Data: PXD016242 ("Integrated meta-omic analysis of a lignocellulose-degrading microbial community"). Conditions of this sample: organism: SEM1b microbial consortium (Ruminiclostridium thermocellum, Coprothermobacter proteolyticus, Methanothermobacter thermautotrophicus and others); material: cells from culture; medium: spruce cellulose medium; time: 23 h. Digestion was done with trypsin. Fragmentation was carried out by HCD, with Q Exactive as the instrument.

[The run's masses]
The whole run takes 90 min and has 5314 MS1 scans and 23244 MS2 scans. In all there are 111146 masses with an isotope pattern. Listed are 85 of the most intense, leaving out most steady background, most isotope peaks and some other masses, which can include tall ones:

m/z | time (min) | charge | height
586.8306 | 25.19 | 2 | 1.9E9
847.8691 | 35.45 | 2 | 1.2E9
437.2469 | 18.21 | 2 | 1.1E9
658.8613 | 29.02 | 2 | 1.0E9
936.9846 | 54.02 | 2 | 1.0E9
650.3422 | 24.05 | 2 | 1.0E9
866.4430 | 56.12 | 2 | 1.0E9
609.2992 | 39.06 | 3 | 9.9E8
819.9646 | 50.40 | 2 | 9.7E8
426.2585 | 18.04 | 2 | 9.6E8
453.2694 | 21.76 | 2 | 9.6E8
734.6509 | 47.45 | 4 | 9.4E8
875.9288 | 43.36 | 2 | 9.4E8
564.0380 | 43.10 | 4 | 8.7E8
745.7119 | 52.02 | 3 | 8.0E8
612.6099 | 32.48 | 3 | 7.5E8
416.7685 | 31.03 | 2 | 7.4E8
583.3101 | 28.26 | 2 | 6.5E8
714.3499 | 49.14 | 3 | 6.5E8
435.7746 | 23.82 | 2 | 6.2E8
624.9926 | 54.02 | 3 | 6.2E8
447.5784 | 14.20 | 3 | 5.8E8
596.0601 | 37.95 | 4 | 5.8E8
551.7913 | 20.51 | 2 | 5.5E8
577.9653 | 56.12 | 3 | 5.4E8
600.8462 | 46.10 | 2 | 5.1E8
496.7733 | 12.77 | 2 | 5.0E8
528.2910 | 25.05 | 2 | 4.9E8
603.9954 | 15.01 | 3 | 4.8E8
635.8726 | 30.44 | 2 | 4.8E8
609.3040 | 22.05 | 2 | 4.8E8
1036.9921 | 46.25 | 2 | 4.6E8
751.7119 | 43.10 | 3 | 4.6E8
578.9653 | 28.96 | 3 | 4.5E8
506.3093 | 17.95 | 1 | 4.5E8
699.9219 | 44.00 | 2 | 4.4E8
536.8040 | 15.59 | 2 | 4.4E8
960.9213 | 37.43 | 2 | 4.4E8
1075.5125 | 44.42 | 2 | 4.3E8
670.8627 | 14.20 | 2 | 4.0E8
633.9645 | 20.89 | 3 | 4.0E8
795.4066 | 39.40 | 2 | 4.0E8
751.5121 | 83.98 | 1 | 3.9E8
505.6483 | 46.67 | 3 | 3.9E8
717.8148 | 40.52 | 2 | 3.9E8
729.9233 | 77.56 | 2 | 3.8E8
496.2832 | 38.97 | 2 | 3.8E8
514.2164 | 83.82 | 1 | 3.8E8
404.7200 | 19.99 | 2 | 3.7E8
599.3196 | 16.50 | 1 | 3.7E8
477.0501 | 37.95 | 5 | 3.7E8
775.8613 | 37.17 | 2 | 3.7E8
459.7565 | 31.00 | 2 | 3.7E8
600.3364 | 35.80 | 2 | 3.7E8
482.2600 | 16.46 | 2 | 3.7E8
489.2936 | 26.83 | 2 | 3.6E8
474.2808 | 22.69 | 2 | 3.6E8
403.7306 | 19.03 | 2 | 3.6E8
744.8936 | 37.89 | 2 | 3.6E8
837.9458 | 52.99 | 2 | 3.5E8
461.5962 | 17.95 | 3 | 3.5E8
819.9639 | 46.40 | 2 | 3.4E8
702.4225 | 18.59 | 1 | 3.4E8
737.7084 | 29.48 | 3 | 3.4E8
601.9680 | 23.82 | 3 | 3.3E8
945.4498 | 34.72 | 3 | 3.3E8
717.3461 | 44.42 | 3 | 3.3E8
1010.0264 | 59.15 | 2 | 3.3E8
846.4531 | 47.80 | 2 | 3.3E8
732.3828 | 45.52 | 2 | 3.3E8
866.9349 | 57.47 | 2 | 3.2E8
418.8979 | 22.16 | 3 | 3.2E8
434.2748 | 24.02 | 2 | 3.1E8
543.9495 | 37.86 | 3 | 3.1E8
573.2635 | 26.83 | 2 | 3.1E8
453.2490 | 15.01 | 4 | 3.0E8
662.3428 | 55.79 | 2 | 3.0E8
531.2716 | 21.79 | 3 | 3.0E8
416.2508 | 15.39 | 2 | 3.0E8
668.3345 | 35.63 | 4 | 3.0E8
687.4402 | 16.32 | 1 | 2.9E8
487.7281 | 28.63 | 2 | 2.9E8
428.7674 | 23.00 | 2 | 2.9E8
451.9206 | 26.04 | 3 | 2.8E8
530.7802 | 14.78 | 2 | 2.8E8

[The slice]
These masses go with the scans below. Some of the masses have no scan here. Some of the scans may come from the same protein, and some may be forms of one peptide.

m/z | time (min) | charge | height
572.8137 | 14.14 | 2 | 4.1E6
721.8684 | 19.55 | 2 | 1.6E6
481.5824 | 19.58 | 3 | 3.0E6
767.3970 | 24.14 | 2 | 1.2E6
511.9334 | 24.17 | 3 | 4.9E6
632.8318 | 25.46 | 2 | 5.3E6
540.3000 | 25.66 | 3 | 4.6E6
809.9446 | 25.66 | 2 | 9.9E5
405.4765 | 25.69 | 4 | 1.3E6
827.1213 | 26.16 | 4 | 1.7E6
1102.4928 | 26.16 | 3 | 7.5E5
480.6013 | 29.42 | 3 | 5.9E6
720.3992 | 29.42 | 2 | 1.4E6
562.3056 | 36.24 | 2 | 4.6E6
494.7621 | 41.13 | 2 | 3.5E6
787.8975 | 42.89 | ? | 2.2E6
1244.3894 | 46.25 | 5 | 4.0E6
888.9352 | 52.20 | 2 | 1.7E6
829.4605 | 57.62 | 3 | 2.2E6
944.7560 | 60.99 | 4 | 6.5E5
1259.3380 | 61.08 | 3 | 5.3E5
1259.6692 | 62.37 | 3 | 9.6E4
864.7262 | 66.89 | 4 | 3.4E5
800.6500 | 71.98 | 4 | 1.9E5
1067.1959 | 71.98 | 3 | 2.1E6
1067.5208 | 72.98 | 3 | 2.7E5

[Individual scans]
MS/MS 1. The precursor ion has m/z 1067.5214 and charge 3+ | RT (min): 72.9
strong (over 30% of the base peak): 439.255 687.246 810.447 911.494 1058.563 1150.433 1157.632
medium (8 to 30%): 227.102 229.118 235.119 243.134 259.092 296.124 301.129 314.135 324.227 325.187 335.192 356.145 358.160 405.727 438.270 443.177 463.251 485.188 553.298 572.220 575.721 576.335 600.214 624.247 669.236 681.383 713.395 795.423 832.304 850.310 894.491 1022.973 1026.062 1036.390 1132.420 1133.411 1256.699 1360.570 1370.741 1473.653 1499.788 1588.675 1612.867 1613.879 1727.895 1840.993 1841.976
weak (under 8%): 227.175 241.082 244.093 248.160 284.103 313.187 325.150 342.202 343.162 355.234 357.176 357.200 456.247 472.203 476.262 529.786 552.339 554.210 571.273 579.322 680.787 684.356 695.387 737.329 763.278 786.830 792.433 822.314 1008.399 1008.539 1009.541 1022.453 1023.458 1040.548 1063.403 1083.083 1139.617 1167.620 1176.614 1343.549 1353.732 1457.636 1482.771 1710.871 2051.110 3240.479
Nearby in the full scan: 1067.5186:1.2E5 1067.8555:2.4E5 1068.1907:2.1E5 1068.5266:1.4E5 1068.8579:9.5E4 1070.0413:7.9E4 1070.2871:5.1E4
Assignment: SPEEQ(deam)DFWNPLLDLENVVYTPHLGASTK [0.90]
Protein: D-3-phosphoglycerate dehydrogenase (serA, L7VNB8, Thermoclostridium stercorarium)
Labelled peaks: y2 at 248.160 | y3 at 335.192 | y5 at 463.251 | y6 at 576.335 | y7 at 713.395 | y7++ at 357.200 | y8 at 810.447 | y8++ at 405.727 | y9 at 911.494 | y9++ at 456.247 | b3 at 314.135 | b4 at 443.177 | b5 at 572.220 | b6 at 687.246 | y7-H2O at 695.387 | y8-H2O at 792.433 | b3-H2O at 296.124 | b5-H2O at 554.210 | b6-H2O at 669.236 | internal-NVV at 313.187 | internal-PLL at 324.227 | internal-ENV-H2O at 325.150 | internal-NPL at 325.187 | internal-LLD at 342.202 | internal-ENV at 343.162 | internal-PEE at 356.145 | internal-LEN at 357.176 | internal-DLE at 358.160 | internal-NPLL at 438.270 | internal-PLLD at 439.255 | internal-DLEN at 472.203 | internal-PHLGA at 476.262 | internal-PEEQ(deam) at 485.188 | internal-PLLDL at 552.339 | internal-PEEQ(deam)D at 600.214 | internal-PLLDLE at 681.383

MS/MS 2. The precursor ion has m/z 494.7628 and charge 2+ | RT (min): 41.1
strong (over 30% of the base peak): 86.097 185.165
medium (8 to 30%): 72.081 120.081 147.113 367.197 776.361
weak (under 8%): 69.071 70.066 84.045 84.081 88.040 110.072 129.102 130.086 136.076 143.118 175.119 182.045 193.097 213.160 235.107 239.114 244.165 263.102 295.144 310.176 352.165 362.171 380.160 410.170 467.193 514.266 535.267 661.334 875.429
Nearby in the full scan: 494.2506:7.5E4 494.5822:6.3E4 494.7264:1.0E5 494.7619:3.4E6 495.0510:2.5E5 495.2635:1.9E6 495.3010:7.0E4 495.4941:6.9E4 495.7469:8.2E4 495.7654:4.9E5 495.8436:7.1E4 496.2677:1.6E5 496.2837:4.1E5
Assignment: IVDFFGYK [0.99]
Protein: D-3-phosphoglycerate dehydrogenase (serA, L7VNB8, Thermoclostridium stercorarium)
Labelled peaks: y1 at 147.113 | y2 at 310.176 | y3 at 367.197 | y4 at 514.266 | y5 at 661.334 | y6 at 776.361 | y7 at 875.429 | b2 at 213.160 | y1-H2O at 129.102 | y1-NH3 at 130.086 | a2 at 185.165 | internal-DF-CO at 235.107 | internal-DF at 263.102 | internal-FF at 295.144 | internal-FFG at 352.165 | internal-VDF at 362.171 | internal-DFF at 410.170 | internal-DFFG at 467.193 | imm(V) at 72.081 | imm(K-NH3) at 84.081 | imm(L/I) at 86.097 | imm(D) at 88.040 | imm(F) at 120.081 | imm(Y) at 136.076

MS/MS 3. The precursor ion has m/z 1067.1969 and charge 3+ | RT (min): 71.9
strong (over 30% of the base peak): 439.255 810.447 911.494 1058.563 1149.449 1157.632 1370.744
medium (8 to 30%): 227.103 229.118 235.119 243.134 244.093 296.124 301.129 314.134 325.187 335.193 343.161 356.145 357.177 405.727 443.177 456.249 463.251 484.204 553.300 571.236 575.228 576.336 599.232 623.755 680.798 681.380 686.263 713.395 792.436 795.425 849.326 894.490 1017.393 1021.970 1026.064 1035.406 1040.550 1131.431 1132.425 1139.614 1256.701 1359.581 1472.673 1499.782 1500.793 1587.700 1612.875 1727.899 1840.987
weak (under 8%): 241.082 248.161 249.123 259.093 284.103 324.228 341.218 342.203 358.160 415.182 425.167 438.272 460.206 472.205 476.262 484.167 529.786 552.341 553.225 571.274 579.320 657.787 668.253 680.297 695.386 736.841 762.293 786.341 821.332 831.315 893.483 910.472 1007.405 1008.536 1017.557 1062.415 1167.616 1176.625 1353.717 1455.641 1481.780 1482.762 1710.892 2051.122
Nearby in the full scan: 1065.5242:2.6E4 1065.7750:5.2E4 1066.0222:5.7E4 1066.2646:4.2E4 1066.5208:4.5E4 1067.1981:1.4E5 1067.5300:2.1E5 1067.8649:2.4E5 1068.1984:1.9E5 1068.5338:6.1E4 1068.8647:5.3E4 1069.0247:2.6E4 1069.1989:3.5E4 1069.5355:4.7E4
Compared with scan 1, the neutral mass is about 0.97 Da lighter. Shared peaks include scan 1's y3, y5, y6, y7, y8, y8++, y9 and y9++. Shifted by that mass: scan 1's b5 to 571.236, b6 to 686.263.
Assignment: SPEEQDFWNPLLDLENVVYTPHLGASTK [0.90]
Protein: D-3-phosphoglycerate dehydrogenase (serA, L7VNB8, Thermoclostridium stercorarium)
Labelled peaks: y2 at 248.161 | y3 at 335.193 | y5 at 463.251 | y6 at 576.336 | y7 at 713.395 | y8 at 810.447 | y8++ at 405.727 | y9 at 911.494 | y9++ at 456.249 | b3 at 314.134 | b4 at 443.177 | b5 at 571.236 | b6 at 686.263 | y7-H2O at 695.386 | y8-H2O at 792.436 | y9-H2O at 893.483 | b3-H2O at 296.124 | b4-H2O at 425.167 | b5-H2O at 553.225 | b6-H2O at 668.253 | a4 at 415.182 | internal-PLL at 324.228 | internal-NPL at 325.187 | internal-LLD at 342.203 | internal-ENV at 343.161 | internal-PEE at 356.145 | internal-LEN at 357.177 | internal-DLE at 358.160 | internal-NPLL at 438.272 | internal-PLLD at 439.255 | internal-DLEN at 472.205 | internal-PHLGA at 476.262 | internal-PEEQ at 484.204 | internal-PLLDL at 552.341 | internal-PEEQD at 599.232 | internal-PLLDLE at 681.380

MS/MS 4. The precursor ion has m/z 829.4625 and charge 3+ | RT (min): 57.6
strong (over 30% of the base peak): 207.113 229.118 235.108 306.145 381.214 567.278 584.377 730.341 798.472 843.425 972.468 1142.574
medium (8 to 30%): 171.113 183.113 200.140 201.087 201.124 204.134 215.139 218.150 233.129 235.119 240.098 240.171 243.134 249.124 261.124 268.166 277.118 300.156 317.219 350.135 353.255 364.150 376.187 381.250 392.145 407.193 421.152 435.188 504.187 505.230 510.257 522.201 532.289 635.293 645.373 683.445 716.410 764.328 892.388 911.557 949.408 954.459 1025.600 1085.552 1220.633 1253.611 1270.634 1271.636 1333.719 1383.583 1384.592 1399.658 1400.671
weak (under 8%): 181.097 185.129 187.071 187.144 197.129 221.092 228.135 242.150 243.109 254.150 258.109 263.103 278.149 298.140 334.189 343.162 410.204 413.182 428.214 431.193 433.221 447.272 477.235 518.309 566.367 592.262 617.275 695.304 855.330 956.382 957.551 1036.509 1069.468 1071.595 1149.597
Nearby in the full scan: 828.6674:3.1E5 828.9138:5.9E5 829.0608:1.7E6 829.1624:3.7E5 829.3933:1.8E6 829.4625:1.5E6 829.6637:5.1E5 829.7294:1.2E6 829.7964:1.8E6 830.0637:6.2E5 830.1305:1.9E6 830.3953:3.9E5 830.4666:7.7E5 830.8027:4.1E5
Assignment: LDFEPTPHVLALQNIDVPGIIGK [0.99]
Protein: D-3-phosphoglycerate dehydrogenase (serA, L7VNB8, Thermoclostridium stercorarium)
Labelled peaks: y2 at 204.134 | y3 at 317.219 | y6 at 584.377 | y7 at 683.445 | y8 at 798.472 | y9 at 911.557 | y10 at 1025.600 | b2 at 229.118 | b3 at 376.187 | b4 at 505.230 | b9 at 1036.509 | b10 at 1149.597 | b11 at 1220.633 | b12 at 1333.719 | y9-H2O++ at 447.272 | a2 at 201.124 | a4 at 477.235 | internal-VPG at 254.150 | internal-PGI at 268.166 | internal-PHV at 334.189 | internal-NID at 343.162 | internal-PGII at 381.250 | internal-DFE at 392.145 | internal-PTPH at 433.221 | internal-PHVLA at 518.309 | internal-PTPHV at 532.289 | internal-PTPHVL at 645.373

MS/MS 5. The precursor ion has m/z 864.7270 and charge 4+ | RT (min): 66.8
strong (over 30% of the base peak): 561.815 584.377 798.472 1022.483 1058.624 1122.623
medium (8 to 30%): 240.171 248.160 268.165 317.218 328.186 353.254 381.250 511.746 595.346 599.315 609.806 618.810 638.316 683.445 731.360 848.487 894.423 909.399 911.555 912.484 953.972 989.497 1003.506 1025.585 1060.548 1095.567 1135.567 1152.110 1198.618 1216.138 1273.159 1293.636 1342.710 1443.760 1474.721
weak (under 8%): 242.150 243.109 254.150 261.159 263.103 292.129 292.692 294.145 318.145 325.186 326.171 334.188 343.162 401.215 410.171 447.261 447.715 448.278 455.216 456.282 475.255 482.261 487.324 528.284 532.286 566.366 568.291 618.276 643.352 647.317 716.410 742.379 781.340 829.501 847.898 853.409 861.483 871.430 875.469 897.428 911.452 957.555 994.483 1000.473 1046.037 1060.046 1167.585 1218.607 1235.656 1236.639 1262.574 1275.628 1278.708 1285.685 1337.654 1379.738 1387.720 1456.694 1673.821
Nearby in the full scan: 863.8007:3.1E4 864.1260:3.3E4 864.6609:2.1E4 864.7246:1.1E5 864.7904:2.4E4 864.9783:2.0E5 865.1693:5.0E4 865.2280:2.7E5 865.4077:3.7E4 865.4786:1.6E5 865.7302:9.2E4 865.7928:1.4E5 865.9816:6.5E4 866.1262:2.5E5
Relative to scan 4, this peptide measures about 969.51 Da heavier. Recurring here: that scan's y3, y6, y7, y8 and y9. Shifted by that mass: that scan's b2 to 1198.618 (b10 here), b4 to 1474.721 (b12 here).
Assignment: IVDFFGYKLDFEPTPHVLALQNIDVPGIIGK [0.99]
Protein: D-3-phosphoglycerate dehydrogenase (serA, L7VNB8, Thermoclostridium stercorarium)
Labelled peaks: y3 at 317.218 | y5 at 487.324 | y6 at 584.377 | y6++ at 292.692 | y7 at 683.445 | y8 at 798.472 | y9 at 911.555 | y9++ at 456.282 | b3 at 328.186 | b4 at 475.255 | b10 at 1198.618 | b12 at 1474.721 | b16++ at 953.972 | b17++ at 1003.506 | b18++ at 1060.046 | b19++ at 1095.567 | b20++ at 1152.110 | b21++ at 1216.138 | b22++ at 1273.159 | a4 at 447.261 | internal-VPG at 254.150 | internal-PGI at 268.165 | internal-PHV at 334.188 | internal-NID at 343.162 | internal-PGII at 381.250 | internal-DFF at 410.171 | internal-PTPHV at 532.286 | b18++ isotope at 1060.548

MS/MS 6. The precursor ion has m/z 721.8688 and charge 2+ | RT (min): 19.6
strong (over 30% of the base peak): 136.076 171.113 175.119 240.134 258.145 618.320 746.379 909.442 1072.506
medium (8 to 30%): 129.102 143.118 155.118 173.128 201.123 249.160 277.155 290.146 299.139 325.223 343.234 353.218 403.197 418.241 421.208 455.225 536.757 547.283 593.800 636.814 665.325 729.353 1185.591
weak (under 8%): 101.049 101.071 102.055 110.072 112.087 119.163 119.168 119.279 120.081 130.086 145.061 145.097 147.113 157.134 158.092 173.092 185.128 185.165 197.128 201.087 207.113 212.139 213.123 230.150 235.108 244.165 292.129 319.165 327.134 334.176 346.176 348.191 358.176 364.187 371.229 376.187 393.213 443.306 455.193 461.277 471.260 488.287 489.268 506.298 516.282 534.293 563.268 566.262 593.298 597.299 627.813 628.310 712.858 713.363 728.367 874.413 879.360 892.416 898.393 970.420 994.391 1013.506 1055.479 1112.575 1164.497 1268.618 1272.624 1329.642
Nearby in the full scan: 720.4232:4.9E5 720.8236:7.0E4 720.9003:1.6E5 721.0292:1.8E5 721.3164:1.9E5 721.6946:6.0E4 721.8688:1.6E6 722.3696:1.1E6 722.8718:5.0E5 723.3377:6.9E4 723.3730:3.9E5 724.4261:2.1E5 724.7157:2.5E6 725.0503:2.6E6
Assignment: LGSIYYQAEKDR [0.99]
Protein: D-3-phosphoglycerate dehydrogenase (serA, L7VNB8, Thermoclostridium stercorarium)
Labelled peaks: y1 at 175.119 | y2 at 290.146 | y3 at 418.241 | y4 at 547.283 | y5 at 618.320 | y6 at 746.379 | y7 at 909.442 | y7++ at 455.225 | y8 at 1072.506 | y8++ at 536.757 | y9 at 1185.591 | y9++ at 593.298 | y10 at 1272.624 | y10++ at 636.814 | y11 at 1329.642 | y11++ at 665.325 | b2 at 171.113 | b3 at 258.145 | b4 at 371.229 | b5 at 534.293 | b11 at 1268.618 | y1-NH3 at 158.092 | y6-H2O at 728.367 | y6-NH3 at 729.353 | y7-NH3 at 892.416 | y8-NH3 at 1055.479 | y10-H2O++ at 627.813 | b3-H2O at 240.134 | b4-H2O at 353.218 | b5-H2O at 516.282 | a2 at 143.118 | a3 at 230.150 | a4 at 343.234 | a5 at 506.298 | precursor-H2O++ at 712.858 | internal-GS at 145.061 | internal-AE-CO at 173.092 | internal-SI-CO at 173.128 | internal-AE at 201.087 | internal-SI at 201.123 | internal-IY-CO at 249.160 | internal-IY at 277.155 | internal-YQ at 292.129 | internal-YY-CO at 299.139 | internal-YY at 327.134 | internal-SIY-H2O at 346.176 | internal-SIY at 364.187 | internal-GSIY at 421.208 | internal-YYQ at 455.193 | imm(Q) at 101.071 | imm(E) at 102.055 | imm(R-NH3) at 112.087 | imm(Y) at 136.076 | y9++ isotope at 593.800 | y10-H2O++ isotope at 628.310

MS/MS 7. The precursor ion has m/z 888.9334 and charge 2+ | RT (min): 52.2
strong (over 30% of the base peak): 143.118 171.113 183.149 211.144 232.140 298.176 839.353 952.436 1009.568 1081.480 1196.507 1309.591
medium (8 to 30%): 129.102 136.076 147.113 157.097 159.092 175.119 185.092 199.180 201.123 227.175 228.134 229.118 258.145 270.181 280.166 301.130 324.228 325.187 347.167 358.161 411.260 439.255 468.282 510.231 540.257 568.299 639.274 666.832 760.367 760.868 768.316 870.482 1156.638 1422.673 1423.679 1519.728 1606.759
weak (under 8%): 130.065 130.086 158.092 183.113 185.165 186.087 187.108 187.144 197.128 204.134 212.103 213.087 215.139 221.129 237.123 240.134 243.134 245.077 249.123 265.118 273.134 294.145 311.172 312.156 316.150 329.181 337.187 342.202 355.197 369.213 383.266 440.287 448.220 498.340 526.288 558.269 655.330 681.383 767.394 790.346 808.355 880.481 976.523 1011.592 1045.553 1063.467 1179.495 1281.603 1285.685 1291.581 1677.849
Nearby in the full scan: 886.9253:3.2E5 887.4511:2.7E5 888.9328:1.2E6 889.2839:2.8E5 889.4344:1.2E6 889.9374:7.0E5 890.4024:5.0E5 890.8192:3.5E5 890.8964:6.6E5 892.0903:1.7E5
Assignment: AVSPIIDELAEEYDGR [0.90]
Protein: Thioredoxin (Cthe_0360, A3DCB9, Acetivibrio thermocellus)
Labelled peaks: y1 at 175.119 | y2 at 232.140 | y3 at 347.167 | y4 at 510.231 | y5 at 639.274 | y6 at 768.316 | y7 at 839.353 | y8 at 952.436 | y9 at 1081.480 | y10 at 1196.507 | y11 at 1309.591 | y12 at 1422.673 | y13 at 1519.728 | y13++ at 760.367 | y14 at 1606.759 | b2 at 171.113 | b3 at 258.145 | b4 at 355.197 | b5 at 468.282 | y1-NH3 at 158.092 | y9-H2O at 1063.467 | y11-H2O at 1291.581 | b3-H2O at 240.134 | b4-H2O at 337.187 | a2 at 143.118 | a5 at 440.287 | internal-SP-CO at 157.097 | internal-PI-CO at 183.149 | internal-SP at 185.092 | internal-VS at 187.108 | internal-II-CO at 199.180 | internal-ID-CO at 201.123 | internal-PI at 211.144 | internal-EL-CO at 215.139 | internal-II at 227.175 | internal-ID at 229.118 | internal-EL at 243.134 | internal-DE at 245.077 | internal-SPI-H2O at 280.166 | internal-SPI at 298.176 | internal-PII at 324.228 | internal-IID at 342.202 | internal-IDE at 358.161 | internal-SPII at 411.260 | internal-PIID at 439.255 | internal-PIIDE at 568.299 | internal-PIIDEL at 681.383 | imm(Y) at 136.076 | y13++ isotope at 760.868 | y12 isotope at 1423.679

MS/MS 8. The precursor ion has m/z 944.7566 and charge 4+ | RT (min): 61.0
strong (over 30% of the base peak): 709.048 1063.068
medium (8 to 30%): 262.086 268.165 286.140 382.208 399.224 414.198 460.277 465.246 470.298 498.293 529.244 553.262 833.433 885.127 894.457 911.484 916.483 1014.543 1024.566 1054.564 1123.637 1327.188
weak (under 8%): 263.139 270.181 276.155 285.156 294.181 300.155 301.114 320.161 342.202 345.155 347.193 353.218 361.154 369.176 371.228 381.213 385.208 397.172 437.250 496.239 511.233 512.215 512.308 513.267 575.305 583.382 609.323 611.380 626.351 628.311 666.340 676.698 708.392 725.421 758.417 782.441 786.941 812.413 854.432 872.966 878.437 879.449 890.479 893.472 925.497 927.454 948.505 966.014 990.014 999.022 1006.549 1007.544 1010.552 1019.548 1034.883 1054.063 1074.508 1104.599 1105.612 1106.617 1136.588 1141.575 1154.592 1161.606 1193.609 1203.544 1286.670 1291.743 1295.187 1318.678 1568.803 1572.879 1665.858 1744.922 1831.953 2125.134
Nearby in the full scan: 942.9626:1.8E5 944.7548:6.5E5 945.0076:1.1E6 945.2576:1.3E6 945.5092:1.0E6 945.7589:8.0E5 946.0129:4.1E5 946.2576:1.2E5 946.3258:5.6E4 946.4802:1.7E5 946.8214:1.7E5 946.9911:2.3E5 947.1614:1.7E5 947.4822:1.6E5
Assignment: LVEGVLNGELVPAVNM(ox)PPVSGDINQLRPYIDLAEK [0.99]
Protein: D-3-phosphoglycerate dehydrogenase (serA, L7VNB8, Thermoclostridium stercorarium)
Labelled peaks: y2 at 276.155 | y3 at 347.193 | y4 at 460.277 | y5 at 575.305 | y8 at 948.505 | y9 at 1104.599 | y13 at 1572.879 | y13++ at 786.941 | y15 at 1744.922 | y15++ at 872.966 | y16 at 1831.953 | y16++ at 916.483 | y17++ at 966.014 | y18++ at 1014.543 | y18+++ at 676.698 | y19 at 2125.134 | y19++ at 1063.068 | y19+++ at 709.048 | y20++ at 1136.588 | y21++ at 1193.609 | y24++ at 1327.188 | y24+++ at 885.127 | b3 at 342.202 | b4 at 399.224 | b5 at 498.293 | b6 at 611.380 | b7 at 725.421 | b8 at 782.441 | b9 at 911.484 | b10 at 1024.566 | b11 at 1123.637 | y19-H2O++ at 1054.063 | y19-NH3++ at 1054.564 | y21-CH4SO++ at 1161.606 | y24-CH4SO++ at 1295.187 | y24-NH3++ at 1318.678 | b4-H2O at 381.213 | b7-NH3 at 708.392 | b9-H2O at 893.472 | b9-NH3 at 894.457 | b10-H2O at 1006.549 | b10-NH3 at 1007.544 | b11-NH3 at 1106.617 | a4 at 371.228 | a5 at 470.298 | a6 at 583.382 | internal-NM(ox) at 262.086 | internal-VPA at 268.165 | internal-GVL at 270.181 | internal-LNG at 285.156 | internal-VEG at 286.140 | internal-PPV at 294.181 | internal-GEL at 300.155 | internal-NGE at 301.114 | internal-VNM(ox) at 361.154 | internal-PAVN at 382.208 | internal-VEGV at 385.208 | internal-LNGE at 414.198 | internal-PAVNM(ox) at 529.244 | internal-PPVSGD at 553.262 | y9 isotope at 1105.612

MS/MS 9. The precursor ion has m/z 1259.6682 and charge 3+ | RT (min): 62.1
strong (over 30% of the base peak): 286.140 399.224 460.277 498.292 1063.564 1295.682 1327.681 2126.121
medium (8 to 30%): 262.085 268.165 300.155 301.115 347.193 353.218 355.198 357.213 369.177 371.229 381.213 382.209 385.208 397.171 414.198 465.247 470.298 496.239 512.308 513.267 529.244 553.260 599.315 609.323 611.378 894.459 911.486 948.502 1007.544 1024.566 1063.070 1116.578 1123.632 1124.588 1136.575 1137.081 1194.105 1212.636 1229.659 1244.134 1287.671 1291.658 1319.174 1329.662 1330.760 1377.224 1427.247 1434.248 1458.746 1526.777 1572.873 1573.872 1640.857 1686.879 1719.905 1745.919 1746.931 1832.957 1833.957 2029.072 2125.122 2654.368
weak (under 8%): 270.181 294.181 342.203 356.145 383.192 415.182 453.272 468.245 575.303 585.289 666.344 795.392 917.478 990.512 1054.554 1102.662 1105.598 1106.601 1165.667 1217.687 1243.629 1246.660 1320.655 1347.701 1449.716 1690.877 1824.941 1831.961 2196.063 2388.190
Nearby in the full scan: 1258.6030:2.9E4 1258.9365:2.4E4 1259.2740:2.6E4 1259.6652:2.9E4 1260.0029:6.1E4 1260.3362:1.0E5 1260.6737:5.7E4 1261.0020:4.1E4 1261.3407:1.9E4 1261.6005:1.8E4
Relative to scan 8, this peptide measures about 0.99 Da heavier. Recurring here: scan 8's b6, b9, b10, b11, y3, y4, y5 and y8. Moved by the same mass, divided by the ion's charge: that scan's y13 to 1573.872, y15 to 1745.919, y16 to 1832.957, y19 to 2126.121, y19++ to 1063.564.
Assignment: LVEGVLNGELVPAVNM(ox)PPVSGDINQ(deam)LRPYIDLAEK [0.60]; else LVEGVLNGELVPAVNM(ox)PPVSGDIN(deam)QLRPYIDLAEK [0.30]
The peaks do not settle the modification site.
Protein: D-3-phosphoglycerate dehydrogenase (serA, L7VNB8, Thermoclostridium stercorarium)
Labelled peaks (top candidate): y3 at 347.193 | y4 at 460.277 | y5 at 575.303 | y8 at 948.502 | y10 at 1217.687 | y13 at 1573.872 | y15 at 1745.919 | y16 at 1832.957 | y18 at 2029.072 | y19 at 2126.121 | y19++ at 1063.564 | y20++ at 1137.081 | y21++ at 1194.105 | y22++ at 1243.629 | y24 at 2654.368 | y24++ at 1327.681 | y25++ at 1377.224 | y28++ at 1526.777 | b3 at 342.203 | b4 at 399.224 | b5 at 498.292 | b6 at 611.378 | b9 at 911.486 | b10 at 1024.566 | b11 at 1123.632 | y19-H2O++ at 1054.554 | y24-CH4SO++ at 1295.682 | y24-NH3++ at 1319.174 | b4-H2O at 381.213 | b9-NH3 at 894.459 | b10-NH3 at 1007.544 | b11-NH3 at 1106.601 | a4 at 371.229 | a5 at 470.298 | internal-NM(ox) at 262.085 | internal-VPA at 268.165 | internal-GVL at 270.181 | internal-VEG at 286.140 | internal-PPV at 294.181 | internal-GEL at 300.155 | internal-NGE at 301.115 | internal-PAVN at 382.209 | internal-VEGV at 385.208 | internal-LNGE at 414.198 | internal-PAVNM(ox) at 529.244 | internal-PPVSGD at 553.260 | y22++ isotope at 1244.134 | y15 isotope at 1746.931 | y16 isotope at 1833.957

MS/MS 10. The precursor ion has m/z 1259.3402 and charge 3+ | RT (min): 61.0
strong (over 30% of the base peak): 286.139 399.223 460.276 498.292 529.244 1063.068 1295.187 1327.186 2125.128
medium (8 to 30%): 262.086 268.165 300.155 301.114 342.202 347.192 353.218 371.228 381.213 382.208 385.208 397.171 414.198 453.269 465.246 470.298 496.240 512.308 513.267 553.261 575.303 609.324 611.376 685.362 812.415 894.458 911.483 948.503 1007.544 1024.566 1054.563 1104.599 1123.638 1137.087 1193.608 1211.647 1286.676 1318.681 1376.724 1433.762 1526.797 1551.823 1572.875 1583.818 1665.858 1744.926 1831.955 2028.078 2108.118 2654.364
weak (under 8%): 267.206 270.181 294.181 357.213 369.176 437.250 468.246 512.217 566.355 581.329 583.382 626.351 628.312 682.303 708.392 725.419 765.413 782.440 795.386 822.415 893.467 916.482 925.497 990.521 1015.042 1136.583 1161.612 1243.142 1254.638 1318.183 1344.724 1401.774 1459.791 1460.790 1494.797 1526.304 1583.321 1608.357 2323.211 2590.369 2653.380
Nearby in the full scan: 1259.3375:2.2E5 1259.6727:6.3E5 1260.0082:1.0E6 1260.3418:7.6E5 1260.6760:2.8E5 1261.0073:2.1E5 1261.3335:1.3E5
The same neutral mass as scan 8, in a different charge state and at about the same time. Shared peaks include scan 8's y15, y16, y16++, y19, y19++, y20++, y21++ and y24++.
Assignment: LVEGVLNGELVPAVNM(ox)PPVSGDINQLRPYIDLAEK [0.99]
Protein: D-3-phosphoglycerate dehydrogenase (serA, L7VNB8, Thermoclostridium stercorarium)
Labelled peaks: y3 at 347.192 | y4 at 460.276 | y5 at 575.303 | y8 at 948.503 | y9 at 1104.599 | y12 at 1459.791 | y13 at 1572.875 | y15 at 1744.926 | y16 at 1831.955 | y16++ at 916.482 | y18 at 2028.078 | y19 at 2125.128 | y19++ at 1063.068 | y20++ at 1136.583 | y21++ at 1193.608 | y22++ at 1243.142 | y24 at 2653.380 | y24++ at 1327.186 | y25++ at 1376.724 | y28++ at 1526.304 | y29++ at 1583.321 | b3 at 342.202 | b4 at 399.223 | b5 at 498.292 | b6 at 611.376 | b7 at 725.419 | b8 at 782.440 | b9 at 911.483 | b10 at 1024.566 | b11 at 1123.638 | y19-NH3 at 2108.118 | y19-NH3++ at 1054.563 | y21-CH4SO++ at 1161.612 | y24-CH4SO++ at 1295.187 | y24-H2O++ at 1318.183 | y24-NH3++ at 1318.681 | y25-CH4SO++ at 1344.724 | b4-H2O at 381.213 | b7-NH3 at 708.392 | b8-NH3 at 765.413 | b9-H2O at 893.467 | b9-NH3 at 894.458 | b10-NH3 at 1007.544 | b26-H2O at 2654.364 | a4 at 371.228 | a5 at 470.298 | a6 at 583.382 | internal-NM(ox) at 262.086 | internal-VPA at 268.165 | internal-GVL at 270.181 | internal-VEG at 286.139 | internal-PPV at 294.181 | internal-GEL at 300.155 | internal-NGE at 301.114 | internal-PAVN at 382.208 | internal-VEGV at 385.208 | internal-LNGE at 414.198 | internal-PAVNM(ox) at 529.244 | internal-PPVSGD at 553.261 | y20++ isotope at 1137.087 | y12 isotope at 1460.790 | y28++ isotope at 1526.797 | y29++ isotope at 1583.818

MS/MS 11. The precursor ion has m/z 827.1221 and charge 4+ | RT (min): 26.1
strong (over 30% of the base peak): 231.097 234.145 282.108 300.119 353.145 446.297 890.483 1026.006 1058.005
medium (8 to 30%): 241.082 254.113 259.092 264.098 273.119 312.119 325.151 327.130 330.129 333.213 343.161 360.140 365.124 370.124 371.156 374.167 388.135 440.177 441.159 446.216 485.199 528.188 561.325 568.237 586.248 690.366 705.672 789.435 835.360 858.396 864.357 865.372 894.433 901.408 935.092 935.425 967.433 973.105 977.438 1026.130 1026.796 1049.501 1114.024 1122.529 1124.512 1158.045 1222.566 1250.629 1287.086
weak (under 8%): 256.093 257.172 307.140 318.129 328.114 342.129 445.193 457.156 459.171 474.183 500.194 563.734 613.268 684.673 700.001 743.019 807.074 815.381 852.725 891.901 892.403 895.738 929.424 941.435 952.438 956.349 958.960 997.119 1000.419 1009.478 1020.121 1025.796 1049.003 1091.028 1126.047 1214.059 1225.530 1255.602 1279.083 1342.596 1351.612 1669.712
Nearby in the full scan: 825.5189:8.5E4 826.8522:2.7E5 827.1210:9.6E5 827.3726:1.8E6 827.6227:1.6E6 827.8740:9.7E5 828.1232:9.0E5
Assignment: ETSANTEEEAEPTEHREDM(ox)NVTVEDLVSK [0.99]
Protein: 4-hydroxy-3-methylbut-2-enyl diphosphate reductase (ispH, A3DDC0, Acetivibrio thermocellus)
Labelled peaks: y2 at 234.145 | y3 at 333.213 | y4 at 446.297 | y5 at 561.325 | y6 at 690.366 | y7 at 789.435 | y8 at 890.483 | y11 at 1250.629 | y15++ at 894.433 | y16++ at 958.960 | y17++ at 1009.478 | y18++ at 1058.005 | y18+++ at 705.672 | y19++ at 1122.529 | y20++ at 1158.045 | y21++ at 1222.566 | y21+++ at 815.381 | y22++ at 1287.086 | y22+++ at 858.396 | y23++ at 1351.612 | y23+++ at 901.408 | y24+++ at 935.092 | y25+++ at 973.105 | y27+++ at 1025.796 | b2 at 231.097 | b3 at 318.129 | y18-CH4SO++ at 1026.006 | y18-H2O++ at 1049.003 | y18-NH3++ at 1049.501 | y20-CH4SO++ at 1126.047 | y21-NH3++ at 1214.059 | y23-H2O++ at 1342.596 | b3-H2O at 300.119 | b4-H2O at 371.156 | b5-H2O at 485.199 | b6-H2O at 586.248 | internal-EE-H2O at 241.082 | internal-EE at 259.092 | internal-SAN at 273.119 | internal-EEA-H2O at 312.119 | internal-EEA at 330.129 | internal-TEE-H2O at 342.129 | internal-TEE at 360.140 | internal-EEE-H2O at 370.124 | internal-TSAN at 374.167 | internal-EEE at 388.135 | internal-TVED at 445.193 | internal-EEEA at 459.171 | internal-NTEE at 474.183 | y24+++ isotope at 935.425 | y27+++ isotope at 1026.130

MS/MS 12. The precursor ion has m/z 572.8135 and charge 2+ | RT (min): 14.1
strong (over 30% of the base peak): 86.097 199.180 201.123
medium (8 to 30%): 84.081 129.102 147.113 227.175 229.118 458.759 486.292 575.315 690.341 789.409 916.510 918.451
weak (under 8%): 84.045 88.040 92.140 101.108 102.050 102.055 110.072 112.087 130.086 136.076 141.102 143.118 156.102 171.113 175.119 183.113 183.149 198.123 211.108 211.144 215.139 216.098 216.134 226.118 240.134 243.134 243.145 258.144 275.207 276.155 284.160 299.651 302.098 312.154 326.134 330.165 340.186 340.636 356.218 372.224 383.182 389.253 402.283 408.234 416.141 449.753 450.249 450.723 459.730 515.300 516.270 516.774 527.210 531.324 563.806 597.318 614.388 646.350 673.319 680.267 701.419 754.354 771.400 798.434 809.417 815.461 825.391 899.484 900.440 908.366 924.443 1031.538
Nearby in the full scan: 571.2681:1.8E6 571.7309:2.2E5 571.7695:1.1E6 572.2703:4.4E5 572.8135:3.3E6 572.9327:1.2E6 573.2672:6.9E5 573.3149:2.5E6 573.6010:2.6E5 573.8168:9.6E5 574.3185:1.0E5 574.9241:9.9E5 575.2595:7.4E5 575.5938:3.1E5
Assignment: IIEVDGENKK [0.99]
Protein: 4-hydroxy-3-methylbut-2-enyl diphosphate reductase (ispH, A3DDC0, Acetivibrio thermocellus)
Labelled peaks: y1 at 147.113 | y2 at 275.207 | y3 at 389.253 | y5 at 575.315 | y6 at 690.341 | y7 at 789.409 | y8 at 918.451 | y8++ at 459.730 | y9 at 1031.538 | y9++ at 516.270 | b2 at 227.175 | b3 at 356.218 | y1-H2O at 129.102 | y1-NH3 at 130.086 | y3-NH3 at 372.224 | y6-NH3 at 673.319 | y7-H2O at 771.400 | y8-H2O at 900.440 | y8-H2O++ at 450.723 | a2 at 199.180 | precursor-H2O++ at 563.806 | internal-EV-CO at 201.123 | internal-EV-H2O at 211.108 | internal-IE-CO at 215.139 | internal-EV at 229.118 | internal-IE at 243.134 | internal-NK at 243.145 | internal-DGE at 302.098 | internal-DGEN at 416.141 | imm(E-H2O) at 84.045 | imm(K-NH3) at 84.081 | imm(L/I) at 86.097 | imm(D) at 88.040 | imm(K) at 101.108 | imm(E) at 102.055 | y9++ isotope at 516.774

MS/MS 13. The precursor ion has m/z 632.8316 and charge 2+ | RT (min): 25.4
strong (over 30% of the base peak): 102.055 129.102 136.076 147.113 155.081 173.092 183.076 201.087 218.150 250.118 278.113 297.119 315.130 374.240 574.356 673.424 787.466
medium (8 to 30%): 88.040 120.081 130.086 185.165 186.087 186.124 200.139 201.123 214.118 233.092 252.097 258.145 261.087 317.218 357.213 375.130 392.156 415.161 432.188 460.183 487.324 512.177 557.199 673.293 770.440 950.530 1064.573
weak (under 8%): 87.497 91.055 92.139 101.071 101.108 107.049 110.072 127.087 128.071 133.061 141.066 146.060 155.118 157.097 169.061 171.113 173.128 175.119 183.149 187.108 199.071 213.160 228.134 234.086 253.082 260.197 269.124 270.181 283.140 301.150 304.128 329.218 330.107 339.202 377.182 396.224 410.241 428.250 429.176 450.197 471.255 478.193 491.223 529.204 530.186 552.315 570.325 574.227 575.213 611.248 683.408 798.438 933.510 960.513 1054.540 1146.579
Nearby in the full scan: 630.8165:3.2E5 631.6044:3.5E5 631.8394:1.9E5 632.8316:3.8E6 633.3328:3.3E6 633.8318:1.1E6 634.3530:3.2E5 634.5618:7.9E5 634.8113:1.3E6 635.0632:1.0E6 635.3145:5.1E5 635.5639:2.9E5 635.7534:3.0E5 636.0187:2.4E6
Assignment: EANYNVSIGVAK [0.99]
Protein: D-3-phosphoglycerate dehydrogenase (serA, L7VNB8, Thermoclostridium stercorarium)
Labelled peaks: y1 at 147.113 | y2 at 218.150 | y3 at 317.218 | y4 at 374.240 | y5 at 487.324 | y6 at 574.356 | y7 at 673.424 | y8 at 787.466 | y9 at 950.530 | y10 at 1064.573 | b2 at 201.087 | b3 at 315.130 | b4 at 478.193 | y1-H2O at 129.102 | y1-NH3 at 130.086 | y2-H2O at 200.139 | y2-NH3 at 201.123 | y4-NH3 at 357.213 | y8-NH3 at 770.440 | y9-NH3 at 933.510 | b2-H2O at 183.076 | b3-H2O at 297.119 | b4-H2O at 460.183 | b5-H2O at 574.227 | b5-NH3 at 575.213 | b6-H2O at 673.293 | a1 at 102.055 | a2 at 173.092 | a4 at 450.197 | internal-GV at 157.097 | internal-IG at 171.113 | internal-AN at 186.087 | internal-NV-CO at 186.124 | internal-VS at 187.108 | internal-NV at 214.118 | internal-GVA at 228.134 | internal-NY-CO at 250.118 | internal-SIG at 258.145 | internal-IGV at 270.181 | internal-NY at 278.113 | internal-NVS-H2O at 283.140 | internal-NVS at 301.150 | internal-YNV at 377.182 | internal-NYN at 392.156 | internal-NYNV at 491.223 | imm(K) at 101.108 | imm(Y) at 136.076

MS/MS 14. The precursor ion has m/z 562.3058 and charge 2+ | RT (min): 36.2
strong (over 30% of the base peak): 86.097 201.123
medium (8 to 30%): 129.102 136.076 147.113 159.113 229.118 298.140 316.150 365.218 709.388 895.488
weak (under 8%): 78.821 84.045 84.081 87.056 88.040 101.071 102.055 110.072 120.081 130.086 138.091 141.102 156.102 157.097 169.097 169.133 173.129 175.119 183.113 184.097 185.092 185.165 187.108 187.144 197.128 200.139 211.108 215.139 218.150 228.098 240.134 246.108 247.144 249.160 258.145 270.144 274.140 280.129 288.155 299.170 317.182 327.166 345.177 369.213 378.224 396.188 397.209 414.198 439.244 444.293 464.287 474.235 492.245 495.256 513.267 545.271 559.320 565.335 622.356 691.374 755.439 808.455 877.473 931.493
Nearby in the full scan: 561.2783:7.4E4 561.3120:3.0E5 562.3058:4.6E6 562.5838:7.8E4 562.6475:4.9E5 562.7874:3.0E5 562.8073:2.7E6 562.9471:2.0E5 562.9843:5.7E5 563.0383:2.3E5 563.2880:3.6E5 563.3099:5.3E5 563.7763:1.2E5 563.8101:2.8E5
Assignment: DLSVSGTVFAK [0.99]
Protein: D-3-phosphoglycerate dehydrogenase (serA, L7VNB8, Thermoclostridium stercorarium)
Labelled peaks: y1 at 147.113 | y2 at 218.150 | y3 at 365.218 | y4 at 464.287 | y5 at 565.335 | y6 at 622.356 | y7 at 709.388 | y8 at 808.455 | y9 at 895.488 | b2 at 229.118 | b3 at 316.150 | y1-H2O at 129.102 | y1-NH3 at 130.086 | y2-H2O at 200.139 | y7-H2O at 691.374 | y9-H2O at 877.473 | y9-H2O++ at 439.244 | b2-H2O at 211.108 | b3-H2O at 298.140 | b4-H2O at 397.209 | a1 at 88.040 | a2 at 201.123 | a3 at 288.155 | internal-SV-CO at 159.113 | internal-SV-H2O at 169.097 | internal-SV at 187.108 | internal-SGT-H2O at 228.098 | internal-GTV-H2O at 240.134 | internal-SGT at 246.108 | internal-VF at 247.144 | internal-GTV at 258.145 | internal-SVS at 274.140 | internal-VSGT at 345.177 | imm(K-NH3) at 84.081 | imm(L/I) at 86.097 | imm(F) at 120.081

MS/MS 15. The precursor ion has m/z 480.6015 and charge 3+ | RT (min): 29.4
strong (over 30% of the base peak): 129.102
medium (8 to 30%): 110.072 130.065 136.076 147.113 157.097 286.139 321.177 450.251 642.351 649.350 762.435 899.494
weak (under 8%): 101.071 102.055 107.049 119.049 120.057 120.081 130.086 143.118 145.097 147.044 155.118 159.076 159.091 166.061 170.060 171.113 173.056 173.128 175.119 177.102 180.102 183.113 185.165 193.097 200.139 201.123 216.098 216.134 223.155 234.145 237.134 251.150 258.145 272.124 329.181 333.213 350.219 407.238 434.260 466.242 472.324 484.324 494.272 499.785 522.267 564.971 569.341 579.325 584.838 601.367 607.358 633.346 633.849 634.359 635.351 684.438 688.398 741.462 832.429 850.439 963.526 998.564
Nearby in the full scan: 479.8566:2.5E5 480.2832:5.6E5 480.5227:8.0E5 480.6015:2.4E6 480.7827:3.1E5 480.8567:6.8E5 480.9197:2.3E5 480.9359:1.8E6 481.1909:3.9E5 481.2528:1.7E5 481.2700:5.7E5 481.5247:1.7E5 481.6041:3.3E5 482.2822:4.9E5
Assignment: GVDGLVHISQISSK [0.99]
Protein: 4-hydroxy-3-methylbut-2-enyl diphosphate reductase (ispH, A3DDC0, Acetivibrio thermocellus)
Labelled peaks: y1 at 147.113 | y2 at 234.145 | y3 at 321.177 | y4 at 434.260 | y6 at 649.350 | y7 at 762.435 | y8 at 899.494 | y8++ at 450.251 | y9 at 998.564 | y9++ at 499.785 | y11++ at 584.838 | y12++ at 642.351 | b2 at 157.097 | b3 at 272.124 | y1-NH3 at 130.086 | y2-H2O at 216.134 | y12-H2O++ at 633.346 | a2 at 129.102 | internal-GL-CO at 143.118 | internal-GL at 171.113 | internal-DG at 173.056 | internal-IS-CO at 173.128 | internal-IS-H2O at 183.113 | internal-IS at 201.123 | internal-SQ at 216.098 | internal-HI-CO at 223.155 | internal-VH at 237.134 | internal-HI at 251.150 | internal-DGL at 286.139 | internal-ISQ at 329.181 | internal-LVH at 350.219 | internal-GLVH at 407.238 | internal-HISQ at 466.242 | imm(Q) at 101.071 | imm(H) at 110.072 | y12-H2O++ isotope at 633.849

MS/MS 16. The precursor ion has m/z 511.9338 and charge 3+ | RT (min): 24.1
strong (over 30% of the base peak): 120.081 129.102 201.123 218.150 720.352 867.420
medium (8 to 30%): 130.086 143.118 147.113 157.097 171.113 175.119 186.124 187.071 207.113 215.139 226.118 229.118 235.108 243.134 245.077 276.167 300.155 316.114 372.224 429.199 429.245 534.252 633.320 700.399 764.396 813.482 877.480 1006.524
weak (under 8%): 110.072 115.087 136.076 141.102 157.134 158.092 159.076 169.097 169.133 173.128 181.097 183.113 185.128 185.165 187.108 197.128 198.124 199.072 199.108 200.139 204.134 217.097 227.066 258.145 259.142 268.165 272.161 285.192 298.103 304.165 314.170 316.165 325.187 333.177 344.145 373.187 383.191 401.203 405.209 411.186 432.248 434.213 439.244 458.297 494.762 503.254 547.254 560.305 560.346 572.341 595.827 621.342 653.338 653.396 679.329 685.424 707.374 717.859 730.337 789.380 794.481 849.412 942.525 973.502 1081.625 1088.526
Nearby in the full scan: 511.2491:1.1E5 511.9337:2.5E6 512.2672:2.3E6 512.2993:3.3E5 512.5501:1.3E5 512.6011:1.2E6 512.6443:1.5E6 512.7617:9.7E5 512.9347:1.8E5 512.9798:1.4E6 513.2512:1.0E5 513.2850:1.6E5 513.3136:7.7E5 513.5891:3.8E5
Assignment: VEDALEIGM(ox)KVDAK [0.99]
Protein: 4-hydroxy-3-methylbut-2-enyl diphosphate reductase (ispH, A3DDC0, Acetivibrio thermocellus)
Labelled peaks: y1 at 147.113 | y2 at 218.150 | y3 at 333.177 | y4 at 432.248 | y6 at 707.374 | y7 at 764.396 | y8 at 877.480 | y8++ at 439.244 | y9 at 1006.524 | y10++ at 560.305 | y11++ at 595.827 | y12++ at 653.338 | y13++ at 717.859 | b2 at 229.118 | b3 at 344.145 | y1-H2O at 129.102 | y1-NH3 at 130.086 | y2-H2O at 200.139 | y5-NH3++ at 272.161 | y7-CH4SO at 700.399 | y8-CH4SO at 813.482 | y9-CH4SO at 942.525 | y9-H2O++ at 494.762 | y12-CH4SO++ at 621.342 | a2 at 201.123 | internal-EDA-H2O at 298.103 | internal-DAL at 300.155 | internal-ALE at 314.170 | internal-EDA at 316.114 | internal-EDAL at 429.199

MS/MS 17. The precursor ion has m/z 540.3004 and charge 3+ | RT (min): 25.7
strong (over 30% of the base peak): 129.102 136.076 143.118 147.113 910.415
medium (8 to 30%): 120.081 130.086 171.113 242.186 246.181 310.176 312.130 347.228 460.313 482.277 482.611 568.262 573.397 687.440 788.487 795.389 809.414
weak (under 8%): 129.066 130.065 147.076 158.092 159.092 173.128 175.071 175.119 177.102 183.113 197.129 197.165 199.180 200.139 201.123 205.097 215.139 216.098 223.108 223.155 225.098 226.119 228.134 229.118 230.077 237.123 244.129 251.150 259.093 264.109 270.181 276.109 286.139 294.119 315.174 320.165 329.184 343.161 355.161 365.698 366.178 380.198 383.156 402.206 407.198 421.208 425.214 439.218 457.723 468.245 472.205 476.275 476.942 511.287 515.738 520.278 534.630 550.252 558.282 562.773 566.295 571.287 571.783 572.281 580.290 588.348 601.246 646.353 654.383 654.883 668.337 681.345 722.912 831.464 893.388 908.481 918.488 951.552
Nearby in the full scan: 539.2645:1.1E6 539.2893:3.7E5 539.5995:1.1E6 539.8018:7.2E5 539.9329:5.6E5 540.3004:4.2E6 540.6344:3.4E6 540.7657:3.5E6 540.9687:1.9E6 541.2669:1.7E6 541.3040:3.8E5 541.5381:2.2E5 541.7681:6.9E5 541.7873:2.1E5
Assignment: SSHLDKYTNLITVK [0.99]
Protein: D-3-phosphoglycerate dehydrogenase (serA, L7VNB8, Thermoclostridium stercorarium)
Labelled peaks: y1 at 147.113 | y2 at 246.181 | y3 at 347.228 | y4 at 460.313 | y5 at 573.397 | y6 at 687.440 | y7 at 788.487 | y8 at 951.552 | y8++ at 476.275 | y11++ at 654.383 | y12++ at 722.912 | y12+++ at 482.277 | y13+++ at 511.287 | b2 at 175.071 | b3 at 312.130 | b4 at 425.214 | b6 at 668.337 | b10++ at 580.290 | y1-H2O at 129.102 | y1-NH3 at 130.086 | b3-H2O at 294.119 | b8-H2O++ at 457.723 | b10-H2O++ at 571.287 | b10-NH3++ at 571.783 | a2 at 147.076 | internal-TNL at 329.184 | internal-HLD at 366.178 | internal-LDKY at 520.278 | imm(Y) at 136.076 | y12+++ isotope at 482.611 | b10-NH3++ isotope at 572.281 | y11++ isotope at 654.883

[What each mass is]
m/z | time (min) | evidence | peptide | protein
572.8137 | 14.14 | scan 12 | IIEVDGENKK | ispH
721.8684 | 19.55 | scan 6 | LGSIYYQAEKDR | serA
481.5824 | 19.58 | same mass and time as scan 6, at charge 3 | LGSIYYQAEKDR | serA
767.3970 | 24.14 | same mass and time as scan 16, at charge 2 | VEDALEIGM(ox)KVDAK | ispH
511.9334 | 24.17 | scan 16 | VEDALEIGM(ox)KVDAK | ispH
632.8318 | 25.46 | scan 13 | EANYNVSIGVAK | serA
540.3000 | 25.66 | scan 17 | SSHLDKYTNLITVK | serA
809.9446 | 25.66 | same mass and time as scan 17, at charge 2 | SSHLDKYTNLITVK | serA
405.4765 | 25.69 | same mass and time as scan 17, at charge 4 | SSHLDKYTNLITVK | serA
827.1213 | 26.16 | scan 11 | ETSANTEEEAEPTEHREDM(ox)NVTVEDLVSK | ispH
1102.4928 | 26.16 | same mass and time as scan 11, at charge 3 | ETSANTEEEAEPTEHREDM(ox)NVTVEDLVSK | ispH
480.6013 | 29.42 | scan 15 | GVDGLVHISQISSK | ispH
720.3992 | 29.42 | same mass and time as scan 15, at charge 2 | GVDGLVHISQISSK | ispH
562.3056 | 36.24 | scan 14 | DLSVSGTVFAK | serA
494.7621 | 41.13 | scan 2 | IVDFFGYK | serA
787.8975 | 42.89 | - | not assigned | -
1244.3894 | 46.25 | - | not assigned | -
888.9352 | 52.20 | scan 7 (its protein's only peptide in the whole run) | AVSPIIDELAEEYDGR | Thioredoxin (A3DCB9) (rests on one peptide)
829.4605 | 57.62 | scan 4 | LDFEPTPHVLALQNIDVPGIIGK | serA
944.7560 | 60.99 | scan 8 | LVEGVLNGELVPAVNM(ox)PPVSGDINQLRPYIDLAEK | serA
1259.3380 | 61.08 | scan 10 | LVEGVLNGELVPAVNM(ox)PPVSGDINQLRPYIDLAEK | serA
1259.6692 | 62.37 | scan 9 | LVEGVLNGELVPAVNM(ox)PPVSGDINQ(deam)LRPYIDLAEK (site uncertain) | serA
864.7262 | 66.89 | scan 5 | IVDFFGYKLDFEPTPHVLALQNIDVPGIIGK | serA
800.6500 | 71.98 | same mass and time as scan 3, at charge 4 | SPEEQDFWNPLLDLENVVYTPHLGASTK | serA
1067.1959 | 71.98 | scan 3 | SPEEQDFWNPLLDLENVVYTPHLGASTK | serA
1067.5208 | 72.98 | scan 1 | SPEEQ(deam)DFWNPLLDLENVVYTPHLGASTK | serA

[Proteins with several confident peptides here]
- Scans 1, 2, 3, 4, 5, 6, 8, 9, 10, 13, 14 and 17: 9 peptides of D-3-phosphoglycerate dehydrogenase (serA, L7VNB8, Thermoclostridium stercorarium). These scans cover residues 267-353, 411-424, 431-441 and 446-476 of its 534 residues.
- Scans 11, 12, 15 and 16: 4 peptides of 4-hydroxy-3-methylbut-2-enyl diphosphate reductase (ispH, A3DDC0, Acetivibrio thermocellus). These scans cover residues 591-604, 609-632 and 662-690 of its 694 residues.